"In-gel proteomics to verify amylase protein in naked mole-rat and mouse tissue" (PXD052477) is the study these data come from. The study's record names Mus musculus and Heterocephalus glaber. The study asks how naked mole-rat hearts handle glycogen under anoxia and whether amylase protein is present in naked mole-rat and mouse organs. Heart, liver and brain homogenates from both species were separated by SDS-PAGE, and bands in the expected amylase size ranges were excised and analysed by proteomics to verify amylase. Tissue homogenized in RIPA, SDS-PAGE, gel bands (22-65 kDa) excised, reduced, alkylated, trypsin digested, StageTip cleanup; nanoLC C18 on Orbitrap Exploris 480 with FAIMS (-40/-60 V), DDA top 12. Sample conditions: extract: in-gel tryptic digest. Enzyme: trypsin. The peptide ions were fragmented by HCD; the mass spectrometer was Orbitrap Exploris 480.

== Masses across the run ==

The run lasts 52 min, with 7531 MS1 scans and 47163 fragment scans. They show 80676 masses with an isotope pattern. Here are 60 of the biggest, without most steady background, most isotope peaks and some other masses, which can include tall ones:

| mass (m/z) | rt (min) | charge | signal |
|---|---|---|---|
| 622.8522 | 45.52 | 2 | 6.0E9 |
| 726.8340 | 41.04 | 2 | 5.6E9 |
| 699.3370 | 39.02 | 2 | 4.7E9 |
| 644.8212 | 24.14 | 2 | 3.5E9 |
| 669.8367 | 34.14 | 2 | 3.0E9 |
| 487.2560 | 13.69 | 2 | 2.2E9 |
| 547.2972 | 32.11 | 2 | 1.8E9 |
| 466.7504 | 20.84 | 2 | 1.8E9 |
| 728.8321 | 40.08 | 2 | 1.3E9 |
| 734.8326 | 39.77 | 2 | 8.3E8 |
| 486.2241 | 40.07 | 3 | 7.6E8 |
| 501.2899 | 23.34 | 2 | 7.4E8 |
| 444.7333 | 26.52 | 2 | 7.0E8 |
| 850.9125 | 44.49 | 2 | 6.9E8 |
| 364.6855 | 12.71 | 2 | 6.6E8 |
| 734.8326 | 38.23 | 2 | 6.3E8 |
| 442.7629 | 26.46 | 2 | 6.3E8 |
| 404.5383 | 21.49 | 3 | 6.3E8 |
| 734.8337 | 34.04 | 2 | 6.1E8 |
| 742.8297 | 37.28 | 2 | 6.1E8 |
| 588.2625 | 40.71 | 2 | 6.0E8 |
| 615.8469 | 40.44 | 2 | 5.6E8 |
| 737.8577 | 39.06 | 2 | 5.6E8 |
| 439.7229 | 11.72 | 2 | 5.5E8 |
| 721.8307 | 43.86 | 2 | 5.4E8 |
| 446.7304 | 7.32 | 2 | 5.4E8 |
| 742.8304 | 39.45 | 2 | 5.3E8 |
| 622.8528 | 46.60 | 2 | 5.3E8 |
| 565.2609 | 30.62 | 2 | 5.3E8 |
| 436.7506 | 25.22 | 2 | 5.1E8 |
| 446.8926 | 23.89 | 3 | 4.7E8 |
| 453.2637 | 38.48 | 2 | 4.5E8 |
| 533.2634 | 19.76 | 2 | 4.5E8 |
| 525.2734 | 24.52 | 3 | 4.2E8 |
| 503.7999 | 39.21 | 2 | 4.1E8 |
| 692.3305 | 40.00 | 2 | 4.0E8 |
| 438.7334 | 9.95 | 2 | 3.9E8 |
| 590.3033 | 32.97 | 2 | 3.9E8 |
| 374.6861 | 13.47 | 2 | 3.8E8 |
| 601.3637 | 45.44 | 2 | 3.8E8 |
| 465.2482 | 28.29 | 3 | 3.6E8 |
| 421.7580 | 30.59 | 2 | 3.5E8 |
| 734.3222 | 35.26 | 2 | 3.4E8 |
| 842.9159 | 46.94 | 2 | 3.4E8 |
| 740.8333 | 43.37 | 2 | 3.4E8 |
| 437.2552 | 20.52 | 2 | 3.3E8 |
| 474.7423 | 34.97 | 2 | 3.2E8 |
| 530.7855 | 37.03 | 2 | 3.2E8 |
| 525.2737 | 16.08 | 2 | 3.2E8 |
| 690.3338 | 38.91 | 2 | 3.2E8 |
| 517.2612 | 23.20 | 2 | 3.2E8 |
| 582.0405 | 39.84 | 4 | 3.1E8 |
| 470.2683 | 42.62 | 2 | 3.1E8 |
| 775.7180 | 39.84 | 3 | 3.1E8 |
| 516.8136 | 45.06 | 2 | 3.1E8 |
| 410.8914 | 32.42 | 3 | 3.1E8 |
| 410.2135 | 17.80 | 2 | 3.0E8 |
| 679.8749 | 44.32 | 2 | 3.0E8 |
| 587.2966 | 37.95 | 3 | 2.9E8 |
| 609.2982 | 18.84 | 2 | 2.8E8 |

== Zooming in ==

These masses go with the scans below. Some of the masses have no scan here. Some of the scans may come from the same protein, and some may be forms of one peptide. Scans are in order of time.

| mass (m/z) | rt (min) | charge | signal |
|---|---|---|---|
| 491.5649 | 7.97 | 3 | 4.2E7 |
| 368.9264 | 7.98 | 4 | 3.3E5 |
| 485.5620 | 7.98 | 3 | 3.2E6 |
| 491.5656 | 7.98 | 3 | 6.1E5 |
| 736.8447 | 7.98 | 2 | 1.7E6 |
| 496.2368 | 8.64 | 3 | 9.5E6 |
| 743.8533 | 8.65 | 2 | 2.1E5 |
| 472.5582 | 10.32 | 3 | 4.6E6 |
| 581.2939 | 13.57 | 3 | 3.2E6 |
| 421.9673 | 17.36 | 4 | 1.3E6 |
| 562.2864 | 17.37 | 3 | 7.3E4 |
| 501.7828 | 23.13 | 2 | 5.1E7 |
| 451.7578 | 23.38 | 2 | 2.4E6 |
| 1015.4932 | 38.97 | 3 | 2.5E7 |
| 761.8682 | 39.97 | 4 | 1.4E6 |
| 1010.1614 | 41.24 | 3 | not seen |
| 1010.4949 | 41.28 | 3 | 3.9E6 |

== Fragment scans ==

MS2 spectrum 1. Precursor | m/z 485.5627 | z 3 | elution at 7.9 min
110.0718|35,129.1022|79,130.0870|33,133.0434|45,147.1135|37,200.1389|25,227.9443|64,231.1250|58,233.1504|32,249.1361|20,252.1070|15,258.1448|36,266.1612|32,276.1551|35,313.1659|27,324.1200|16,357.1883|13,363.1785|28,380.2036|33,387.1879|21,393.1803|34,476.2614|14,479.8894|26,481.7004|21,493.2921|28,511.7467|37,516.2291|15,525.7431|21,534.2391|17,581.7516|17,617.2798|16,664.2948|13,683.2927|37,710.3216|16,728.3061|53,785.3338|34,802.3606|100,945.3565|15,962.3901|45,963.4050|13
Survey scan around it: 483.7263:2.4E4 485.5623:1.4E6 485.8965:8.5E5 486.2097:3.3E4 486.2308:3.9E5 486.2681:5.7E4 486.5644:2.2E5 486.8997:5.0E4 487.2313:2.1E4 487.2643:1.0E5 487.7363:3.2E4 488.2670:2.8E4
Proposed sequence: KHNLC[+57.0215]GQT[-18.0106]EEEK 0.75; alternatively KHNLC[+57.0215]GQTE[-18.0106]EEK 0.05
Positional isomers that this scan does not fully resolve.
Source protein: Glutathione S-transferase (LOC101705794, G5BQX2, Heterocephalus glaber)
Peak identities, assuming the first: y7 (802.3606) | y1-18 (129.1022) | y6-17 (728.3061) | immonium C(cam) (133.0434) | y8 (962.3901) | y1 (147.1135) | y2-18 (258.1448) | immonium H (110.0718) | y2 (276.1551) | y7-17 (785.3338) | y1-17 (130.0870) | b3 (380.2036) | b2 (266.1612) | b3-17 (363.1785) | b4 (493.2921) | precursor-17^3 (479.8894) | y3-18 (387.1879) | y8^2 (481.7004) | b9^2 (525.7431) | b2-17 (249.1361) | b10-17^2 (581.7516) | y4 (534.2391) | y5 (617.2798) | y8-17 (945.3565) | y4-18 (516.2291) | b4-17 (476.2614)

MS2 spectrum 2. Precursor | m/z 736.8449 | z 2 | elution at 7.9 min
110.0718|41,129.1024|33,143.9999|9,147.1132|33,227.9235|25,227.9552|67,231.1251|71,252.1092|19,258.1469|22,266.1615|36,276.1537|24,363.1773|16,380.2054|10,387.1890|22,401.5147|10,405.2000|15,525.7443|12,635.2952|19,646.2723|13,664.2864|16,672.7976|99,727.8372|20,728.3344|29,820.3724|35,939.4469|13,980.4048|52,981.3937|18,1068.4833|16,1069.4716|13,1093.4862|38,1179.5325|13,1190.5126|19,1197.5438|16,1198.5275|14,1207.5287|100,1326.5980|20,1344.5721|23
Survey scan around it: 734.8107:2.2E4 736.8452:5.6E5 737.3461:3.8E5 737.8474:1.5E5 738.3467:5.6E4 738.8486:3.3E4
Proposed sequence: KHNLC[+57.0215]GQTEEEK 0.99
Source protein: Glutathione S-transferase (LOC101705794, G5BQX2, Heterocephalus glaber)
Peak identities: y10 (1207.5287) | y11^2 (672.7976) | y8 (980.4048) | immonium H (110.0718) | y9 (1093.4862) | b2 (266.1615) | y7 (820.3724) | y1-18 (129.1024) | y1 (147.1132) | precursor-17^2 (728.3344) | y2 (276.1537) | y11 (1344.5721) | y2-18 (258.1469) | y3-18 (387.1890) | precursor-18^2 (727.8372) | internal-HN (252.1092) | y10-17 (1190.5126) | y5 (635.2952) | b3-17 (363.1773) | b10 (1197.5438) | b9 (1068.4833) | y11-17^2 (664.2864) | y3 (405.2000) | b8 (939.4469) | b10-18 (1179.5325) | b9-18^2 (525.7443) | b3 (380.2054)

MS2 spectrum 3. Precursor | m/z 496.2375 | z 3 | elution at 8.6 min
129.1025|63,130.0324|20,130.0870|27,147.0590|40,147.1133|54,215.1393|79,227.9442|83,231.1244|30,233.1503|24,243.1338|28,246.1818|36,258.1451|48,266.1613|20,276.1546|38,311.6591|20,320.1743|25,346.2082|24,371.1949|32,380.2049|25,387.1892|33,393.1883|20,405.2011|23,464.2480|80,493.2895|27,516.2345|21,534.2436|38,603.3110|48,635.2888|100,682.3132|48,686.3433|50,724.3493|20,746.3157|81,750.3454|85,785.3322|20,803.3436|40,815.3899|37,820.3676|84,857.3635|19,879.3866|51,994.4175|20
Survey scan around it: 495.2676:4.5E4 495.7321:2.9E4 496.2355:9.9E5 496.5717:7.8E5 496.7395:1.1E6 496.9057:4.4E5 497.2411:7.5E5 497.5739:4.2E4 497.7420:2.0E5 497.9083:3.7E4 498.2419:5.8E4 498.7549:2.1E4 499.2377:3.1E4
Relative to scan 2, the neutral mass is about 14.02 Da heavier. The peaks in common include that scan's b2, b3, y1, y2, y3, y5 and y7. Moved by the same mass: scan 2's y8 to 994.4175.
Proposed sequence: KHNLC[+71.0371]GQTEEEK 0.90
Source protein: Glutathione S-transferase (LOC101705794, G5BQX2, Heterocephalus glaber)
Peak identities: y5 (635.2888) | y7 (820.3676) | y6-17 (746.3157) | y1-18 (129.1025) | y1 (147.1133) | y2-18 (258.1451) | y7-17 (803.3436) | y4 (534.2436) | y2 (276.1546) | y3-18 (387.1892) | y1-17 (130.0870) | b4 (493.2895) | b3 (380.2049) | y3 (405.2011) | y4-18 (516.2345) | b6 (724.3493) | y8 (994.4175) | b2 (266.1613)

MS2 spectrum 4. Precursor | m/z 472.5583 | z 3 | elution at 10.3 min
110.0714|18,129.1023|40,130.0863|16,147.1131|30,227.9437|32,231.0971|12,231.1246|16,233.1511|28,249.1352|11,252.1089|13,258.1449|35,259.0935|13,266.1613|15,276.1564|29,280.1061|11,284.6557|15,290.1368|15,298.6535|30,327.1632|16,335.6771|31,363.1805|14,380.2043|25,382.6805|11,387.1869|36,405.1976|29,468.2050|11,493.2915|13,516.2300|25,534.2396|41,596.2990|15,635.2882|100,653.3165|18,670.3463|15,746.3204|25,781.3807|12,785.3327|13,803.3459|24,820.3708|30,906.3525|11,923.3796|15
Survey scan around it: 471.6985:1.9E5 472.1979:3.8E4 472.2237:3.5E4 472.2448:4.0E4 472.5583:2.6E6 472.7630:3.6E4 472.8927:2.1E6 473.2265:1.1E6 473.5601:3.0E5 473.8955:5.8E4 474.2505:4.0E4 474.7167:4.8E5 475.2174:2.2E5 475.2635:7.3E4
Against scan 2, the neutral mass is about 57.02 Da lighter. The peaks in common include scan 2's b2, b3, y1, y2, y3, y5 and y7. Shifted by that mass: scan 2's y8 to 923.3796.
Proposed sequence: KHNLCGQTEEEK 0.99
Source protein: Glutathione S-transferase (LOC101705794, G5BQX2, Heterocephalus glaber)
Peak identities: y5 (635.2882) | y4 (534.2396) | y1-18 (129.1023) | y3-18 (387.1869) | y2-18 (258.1449) | y1 (147.1131) | b5^2 (298.6535) | y7 (820.3708) | y2 (276.1564) | y3 (405.1976) | y6-17 (746.3204) | b3 (380.2043) | y4-18 (516.2300) | y7-17 (803.3459) | immonium H (110.0714) | b6 (653.3165) | y1-17 (130.0863) | b6^2 (327.1632) | b5-17^2 (290.1368) | b2 (266.1613) | y8 (923.3796) | b5 (596.2990) | b3-17 (363.1805) | b4 (493.2915) | internal-EE (259.0935) | internal-HN (252.1089) | internal-TE (231.0971) | b7 (781.3807) | b7-17^2 (382.6805) | y8-17 (906.3525) | internal-HNLC (468.2050) | b2-17 (249.1352)

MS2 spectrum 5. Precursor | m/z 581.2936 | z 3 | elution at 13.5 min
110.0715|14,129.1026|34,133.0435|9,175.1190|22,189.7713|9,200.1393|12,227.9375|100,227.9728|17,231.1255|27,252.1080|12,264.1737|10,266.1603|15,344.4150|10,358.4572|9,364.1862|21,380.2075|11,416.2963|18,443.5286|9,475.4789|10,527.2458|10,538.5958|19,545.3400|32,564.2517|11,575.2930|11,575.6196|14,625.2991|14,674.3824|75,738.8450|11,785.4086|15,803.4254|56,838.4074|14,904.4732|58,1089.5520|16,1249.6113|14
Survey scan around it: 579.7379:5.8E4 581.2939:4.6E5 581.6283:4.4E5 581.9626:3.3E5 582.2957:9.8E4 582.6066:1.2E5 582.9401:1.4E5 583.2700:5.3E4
Against scan 2, the neutral mass is about 269.18 Da heavier. Recurring here: that scan's b2 and b3. Moved by the same mass: scan 2's y1 to 416.2963 (y3 here), y2 to 545.3400 (y4 here), y3 to 674.3824 (y5 here), y5 to 904.4732 (y7 here), y7 to 1089.5520 (y9 here).
Proposed sequence: KHNLC[+57.0215]GQTEEEKIR 0.99
Source protein: Glutathione S-transferase (LOC101705794, G5BQX2, Heterocephalus glaber)
Peak identities: y5 (674.3824) | y7 (904.4732) | y6 (803.4254) | y4 (545.3400) | y1 (175.1190) | y13^3 (538.5958) | y3 (416.2963) | y9 (1089.5520) | b2 (266.1603) | y6-18 (785.4086) | y10^2 (625.2991) | b7 (838.4074) | precursor-17^3 (575.6196) | immonium H (110.0715) | internal-HN (252.1080) | y3-17^2 (200.1393) | precursor-18^3 (575.2930) | b3 (380.2075) | immonium C(cam) (133.0435)

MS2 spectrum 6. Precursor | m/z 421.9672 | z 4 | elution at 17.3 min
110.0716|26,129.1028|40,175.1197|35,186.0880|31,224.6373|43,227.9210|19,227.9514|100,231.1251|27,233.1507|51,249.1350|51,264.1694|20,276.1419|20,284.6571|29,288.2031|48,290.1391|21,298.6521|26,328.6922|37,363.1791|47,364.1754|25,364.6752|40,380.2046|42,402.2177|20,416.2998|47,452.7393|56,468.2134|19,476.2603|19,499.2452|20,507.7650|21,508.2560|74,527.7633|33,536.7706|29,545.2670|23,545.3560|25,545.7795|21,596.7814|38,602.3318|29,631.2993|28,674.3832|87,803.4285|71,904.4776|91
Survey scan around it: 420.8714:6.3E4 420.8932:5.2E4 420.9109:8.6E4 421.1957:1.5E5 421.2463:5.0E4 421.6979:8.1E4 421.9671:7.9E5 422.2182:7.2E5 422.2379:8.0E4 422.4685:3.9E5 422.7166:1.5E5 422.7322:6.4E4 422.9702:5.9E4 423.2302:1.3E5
Against scan 5, the neutral mass is about 57.02 Da lighter. Shared peaks include that scan's b3, y1, y3, y5, y6 and y7. Moved by the same mass, divided by the ion's charge: that scan's y10^2 to 596.7814.
Proposed sequence: KHNLCGQTEEEKIR 0.99
Source protein: Glutathione S-transferase (LOC101705794, G5BQX2, Heterocephalus glaber)
Peak identities: y7 (904.4776) | y5 (674.3832) | y8-17^2 (508.2560) | y6 (803.4285) | y7^2 (452.7393) | b2-17 (249.1350) | y2 (288.2031) | b3-17 (363.1791) | y3 (416.2998) | b3 (380.2046) | y10^2 (596.7814) | y5-18^2 (328.6922) | y1 (175.1197) | internal-GQ (186.0880) | y9-17^2 (536.7706) | b5^2 (298.6521) | immonium H (110.0716) | b5-17^2 (290.1391) | y8-18^2 (507.7650) | y4-18^2 (264.1694) | y6^2 (402.2177) | b4-17 (476.2603)

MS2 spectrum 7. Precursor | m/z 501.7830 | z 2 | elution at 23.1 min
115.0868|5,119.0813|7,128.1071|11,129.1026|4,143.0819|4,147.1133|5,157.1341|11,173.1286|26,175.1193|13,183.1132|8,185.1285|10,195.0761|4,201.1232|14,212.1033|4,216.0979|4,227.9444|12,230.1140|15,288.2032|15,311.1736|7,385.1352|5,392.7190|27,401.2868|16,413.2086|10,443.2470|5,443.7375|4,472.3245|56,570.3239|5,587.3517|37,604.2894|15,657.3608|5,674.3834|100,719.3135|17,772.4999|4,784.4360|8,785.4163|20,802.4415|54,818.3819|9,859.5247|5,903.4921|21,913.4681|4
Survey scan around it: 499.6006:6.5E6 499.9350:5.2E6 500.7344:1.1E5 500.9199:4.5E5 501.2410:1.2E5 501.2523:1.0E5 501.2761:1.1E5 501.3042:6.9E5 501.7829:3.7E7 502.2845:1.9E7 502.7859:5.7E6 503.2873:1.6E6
Proposed sequence: VTQSN[+0.9840]AILR 0.99
Source protein: Glutathione S-transferase (LOC101705794, G5BQX2, Heterocephalus glaber) (or a close relative)
Peak identities: y6 (674.3834) | y4 (472.3245) | y7 (802.4415) | y5 (587.3517) | y7-18^2 (392.7190) | a2 (173.1286) | y8 (903.4921) | y7-17 (785.4163) | y3 (401.2868) | y2 (288.2032) | internal-TQ (230.1140) | b2 (201.1232) | y1 (175.1193) | internal-AI-28 (157.1341) | internal-AI (185.1285) | b2-18 (183.1132) | y7-18 (784.4360) | b3-18 (311.1736) | y8-18^2 (443.2470) | y6-17 (657.3608) | y5-17 (570.3239) | internal-TQ-18 (212.1033) | y8-17^2 (443.7375) | internal-QS (216.0979)

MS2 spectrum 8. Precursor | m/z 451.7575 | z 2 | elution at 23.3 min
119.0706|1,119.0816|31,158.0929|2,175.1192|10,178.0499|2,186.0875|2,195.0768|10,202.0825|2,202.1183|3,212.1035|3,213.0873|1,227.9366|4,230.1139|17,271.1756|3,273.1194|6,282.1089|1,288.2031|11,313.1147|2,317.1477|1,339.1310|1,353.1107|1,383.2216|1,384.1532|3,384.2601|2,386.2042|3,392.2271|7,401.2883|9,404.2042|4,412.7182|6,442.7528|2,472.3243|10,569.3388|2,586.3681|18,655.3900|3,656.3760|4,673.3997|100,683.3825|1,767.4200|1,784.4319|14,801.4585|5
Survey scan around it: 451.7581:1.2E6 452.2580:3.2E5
Relative to scan 7, this peptide measures about 100.05 Da lighter. The peaks in common include that scan's y1, y2, y3 and y4.
Proposed sequence: TQSNAILR 0.99
Source protein: Glutathione S-transferase (LOC101705794, G5BQX2, Heterocephalus glaber) (or a close relative)
Peak identities: y6 (673.3997) | y5 (586.3681) | b2 (230.1139) | y7-17 (784.4319) | y2 (288.2031) | y4 (472.3243) | y1 (175.1192) | y3 (401.2883) | y7-18^2 (392.2271) | internal-SNA (273.1194) | y7 (801.4585) | y6-17 (656.3760) | y2-17 (271.1756) | y6-18 (655.3900) | internal-SNAI (386.2042) | b2-18 (212.1035) | a2 (202.1183) | y5-17 (569.3388) | internal-NA (186.0875) | y3-17 (384.2601) | internal-SN (202.0825) | precursor-18^2 (442.7528) | y1-17 (158.0929) | b2-17 (213.0873) | b3 (317.1477)

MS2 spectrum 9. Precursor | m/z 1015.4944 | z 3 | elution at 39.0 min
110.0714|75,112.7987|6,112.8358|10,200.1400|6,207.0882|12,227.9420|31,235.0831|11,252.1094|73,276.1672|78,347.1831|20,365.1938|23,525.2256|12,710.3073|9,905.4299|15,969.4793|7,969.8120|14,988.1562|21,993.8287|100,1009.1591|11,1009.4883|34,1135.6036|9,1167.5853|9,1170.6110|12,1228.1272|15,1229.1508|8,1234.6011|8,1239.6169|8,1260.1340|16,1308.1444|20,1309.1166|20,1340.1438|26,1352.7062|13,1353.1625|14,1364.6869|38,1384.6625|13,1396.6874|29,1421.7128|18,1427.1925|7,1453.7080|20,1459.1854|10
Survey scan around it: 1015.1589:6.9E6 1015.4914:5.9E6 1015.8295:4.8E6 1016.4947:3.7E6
Proposed sequence: HNLC[+57.0215]GQTEEEKIRVDILENQVM[+15.9949]DTR picked at isotope +1 0.90
Source protein: Glutathione S-transferase (LOC101705794, G5BQX2, Heterocephalus glaber)
Peak identities: precursor-64^3 (993.8287) | y2 (276.1672) | immonium H (110.0714) | b2 (252.1094) | y23-64^2 (1364.6869) | precursor-17^3 (1009.4883) | y23^2 (1396.6874) | y22^2 (1340.1438) | b3 (365.1938) | b3-18 (347.1831) | y22-64^2 (1308.1444) | y24^2 (1453.7080) | y24-64^2 (1421.7128) | y21^2 (1260.1340) | y21-64^2 (1228.1272) | b15^2 (905.4299) | y24^3 M+1 (969.8120) | b23^2 (1384.6625) | b4 (525.2256) | y10-64 (1170.6110) | b2-17 (235.0831) | precursor-18^3 (1009.1591) | y19^2 (1167.5853) | b6 (710.3073) | y10 (1234.6011) | y24^3 (969.4793)

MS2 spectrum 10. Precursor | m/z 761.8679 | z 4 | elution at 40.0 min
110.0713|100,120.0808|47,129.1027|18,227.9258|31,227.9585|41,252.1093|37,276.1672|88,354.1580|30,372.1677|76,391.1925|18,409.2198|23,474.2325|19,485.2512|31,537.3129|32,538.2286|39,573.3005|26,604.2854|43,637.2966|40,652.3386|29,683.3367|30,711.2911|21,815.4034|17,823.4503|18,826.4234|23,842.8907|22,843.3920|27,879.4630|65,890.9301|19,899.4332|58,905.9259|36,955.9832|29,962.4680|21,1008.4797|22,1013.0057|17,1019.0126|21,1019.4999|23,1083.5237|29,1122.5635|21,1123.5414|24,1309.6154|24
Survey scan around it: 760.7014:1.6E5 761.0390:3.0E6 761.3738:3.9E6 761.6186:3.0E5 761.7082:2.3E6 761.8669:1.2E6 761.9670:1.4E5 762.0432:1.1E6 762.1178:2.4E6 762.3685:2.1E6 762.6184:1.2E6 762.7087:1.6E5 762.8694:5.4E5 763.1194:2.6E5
Proposed sequence: HNLC[+57.0215]GQ[+0.9840]TEEEKIRVDILENQVM[+15.9949]DTR 0.85
Source protein: Glutathione S-transferase (LOC101705794, G5BQX2, Heterocephalus glaber)
Peak identities: immonium H (110.0713) | y2 (276.1672) | b15^3 (604.2854) | y5 (637.2966) | y4 (538.2286) | b2 (252.1093) | b15^2 (905.9259) | b18^2 (1083.5237) | y14^3 (573.3005) | b6 (711.2911) | b16^2 (962.4680) | b17^2 (1019.0126) | y4-64 (474.2325) | y3 (391.1925) | y7-64 (815.4034)

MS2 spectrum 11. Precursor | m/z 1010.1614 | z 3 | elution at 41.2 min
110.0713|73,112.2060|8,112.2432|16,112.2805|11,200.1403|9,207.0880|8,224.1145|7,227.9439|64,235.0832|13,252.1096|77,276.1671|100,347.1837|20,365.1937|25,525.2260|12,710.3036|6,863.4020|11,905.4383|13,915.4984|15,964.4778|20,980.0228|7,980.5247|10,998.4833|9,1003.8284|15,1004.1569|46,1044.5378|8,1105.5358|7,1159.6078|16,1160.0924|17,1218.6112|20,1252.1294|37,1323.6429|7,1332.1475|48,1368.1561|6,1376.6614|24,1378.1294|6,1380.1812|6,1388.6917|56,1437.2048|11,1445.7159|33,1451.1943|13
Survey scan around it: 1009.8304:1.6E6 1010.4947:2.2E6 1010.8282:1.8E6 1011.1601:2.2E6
Proposed sequence: HNLC[+57.0215]GQTEEEKIRVDILENQVMDTR picked at isotope +1 0.99
Source protein: Glutathione S-transferase (LOC101705794, G5BQX2, Heterocephalus glaber)
Peak identities: y2 (276.1671) | b2 (252.1096) | immonium H (110.0713) | y23^2 (1388.6917) | y22^2 (1332.1475) | precursor-17^3 (1004.1569) | y21^2 (1252.1294) | y24^2 (1445.7159) | b3 (365.1937) | b23^2 (1376.6614) | b3-18 (347.1837) | y10 (1218.6112) | y19^2 (1159.6078) | y15^2 (915.4984) | precursor-18^3 (1003.8284) | b15^2 (905.4383) | b2-17 (235.0832) | b4 (525.2260) | y24-17^2 (1437.2048) | y7 (863.4020) | y16^2 M+1 (980.5247) | y17^2 (1044.5378) | y9 (1105.5358) | a2 (224.1145) | y22-17^2 (1323.6429) | y16^2 (980.0228) | y23-17^2 (1380.1812) | b23-17^2 (1368.1561) | b6 (710.3036)

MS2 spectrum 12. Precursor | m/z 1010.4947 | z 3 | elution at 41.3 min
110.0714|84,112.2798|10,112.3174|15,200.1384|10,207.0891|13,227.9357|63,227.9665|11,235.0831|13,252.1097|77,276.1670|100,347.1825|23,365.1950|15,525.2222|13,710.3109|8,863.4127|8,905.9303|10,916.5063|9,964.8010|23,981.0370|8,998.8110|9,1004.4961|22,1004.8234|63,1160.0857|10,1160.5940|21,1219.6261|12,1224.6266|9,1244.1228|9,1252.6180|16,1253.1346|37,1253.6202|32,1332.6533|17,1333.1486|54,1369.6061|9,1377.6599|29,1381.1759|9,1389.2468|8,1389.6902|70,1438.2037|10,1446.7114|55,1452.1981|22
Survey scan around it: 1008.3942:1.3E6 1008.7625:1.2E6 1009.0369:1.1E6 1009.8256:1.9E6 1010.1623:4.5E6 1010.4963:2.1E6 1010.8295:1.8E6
Proposed sequence: HNLC[+57.0215]GQTEEEKIRVDILENQVMDTR picked at isotope +2 0.60; alternatively HNLC[+57.0215]GQTEEEKIRVDILEN[+0.9840]QVMDTR picked at isotope +1 0.15; alternatively HNLC[+57.0215]GQ[+0.9840]TEEEKIRVDILENQVMDTR picked at isotope +1 0.10
The 1 Da shift has two readings: isotope or deamidation.
Source protein: Glutathione S-transferase (LOC101705794, G5BQX2, Heterocephalus glaber)
Peak identities, assuming the first: y2 (276.1670) | immonium H (110.0714) | b2 (252.1097) | b21^2 (1253.6202) | b3-18 (347.1825) | b3 (365.1950) | b2-17 (235.0831) | b4 (525.2222) | y7 (863.4127) | b6 (710.3109)

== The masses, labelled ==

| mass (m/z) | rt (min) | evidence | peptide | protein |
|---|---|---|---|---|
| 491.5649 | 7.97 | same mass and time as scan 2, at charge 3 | KHNLC[+57.0215]GQTEEEK | Glutathione S-transferase (G5BQX2) |
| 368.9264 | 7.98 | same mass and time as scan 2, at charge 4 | KHNLC[+57.0215]GQTEEEK | Glutathione S-transferase (G5BQX2) |
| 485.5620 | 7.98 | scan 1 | KHNLC[+57.0215]GQT[-18.0106]EEEK (site uncertain) | Glutathione S-transferase (G5BQX2) |
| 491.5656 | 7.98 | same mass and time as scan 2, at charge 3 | KHNLC[+57.0215]GQTEEEK | Glutathione S-transferase (G5BQX2) |
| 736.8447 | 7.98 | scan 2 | KHNLC[+57.0215]GQTEEEK | Glutathione S-transferase (G5BQX2) |
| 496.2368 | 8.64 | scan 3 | KHNLC[+71.0371]GQTEEEK | Glutathione S-transferase (G5BQX2) |
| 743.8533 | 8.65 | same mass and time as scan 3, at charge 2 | KHNLC[+71.0371]GQTEEEK | Glutathione S-transferase (G5BQX2) |
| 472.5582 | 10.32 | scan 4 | KHNLCGQTEEEK | Glutathione S-transferase (G5BQX2) |
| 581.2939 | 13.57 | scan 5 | KHNLC[+57.0215]GQTEEEKIR | Glutathione S-transferase (G5BQX2) |
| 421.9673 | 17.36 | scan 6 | KHNLCGQTEEEKIR | Glutathione S-transferase (G5BQX2) |
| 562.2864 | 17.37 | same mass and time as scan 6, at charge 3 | KHNLCGQTEEEKIR | Glutathione S-transferase (G5BQX2) |
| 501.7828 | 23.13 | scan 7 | VTQSN[+0.9840]AILR | Glutathione S-transferase (G5BQX2) (or a close relative) |
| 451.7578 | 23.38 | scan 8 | TQSNAILR | Glutathione S-transferase (G5BQX2) (or a close relative) |
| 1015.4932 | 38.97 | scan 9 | HNLC[+57.0215]GQTEEEKIRVDILENQVM[+15.9949]DTR picked at isotope +1 | Glutathione S-transferase (G5BQX2) |
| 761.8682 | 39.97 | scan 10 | HNLC[+57.0215]GQ[+0.9840]TEEEKIRVDILENQVM[+15.9949]DTR | Glutathione S-transferase (G5BQX2) |
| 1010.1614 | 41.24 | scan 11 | HNLC[+57.0215]GQTEEEKIRVDILENQVMDTR picked at isotope +1 | Glutathione S-transferase (G5BQX2) |
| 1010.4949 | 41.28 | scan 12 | HNLC[+57.0215]GQTEEEKIRVDILENQVMDTR picked at isotope +2 (uncertain) | Glutathione S-transferase (G5BQX2) |

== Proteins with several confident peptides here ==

- Scans 1, 2, 3, 4, 5, 6, 7, 8, 9, 10, 11 and 12: 5 peptides of Glutathione S-transferase (LOC101705794, G5BQX2, Heterocephalus glaber). These scans cover residues 70-78 and 83-108 of its 218 residues. 2 of the peptides could also come from a close relative.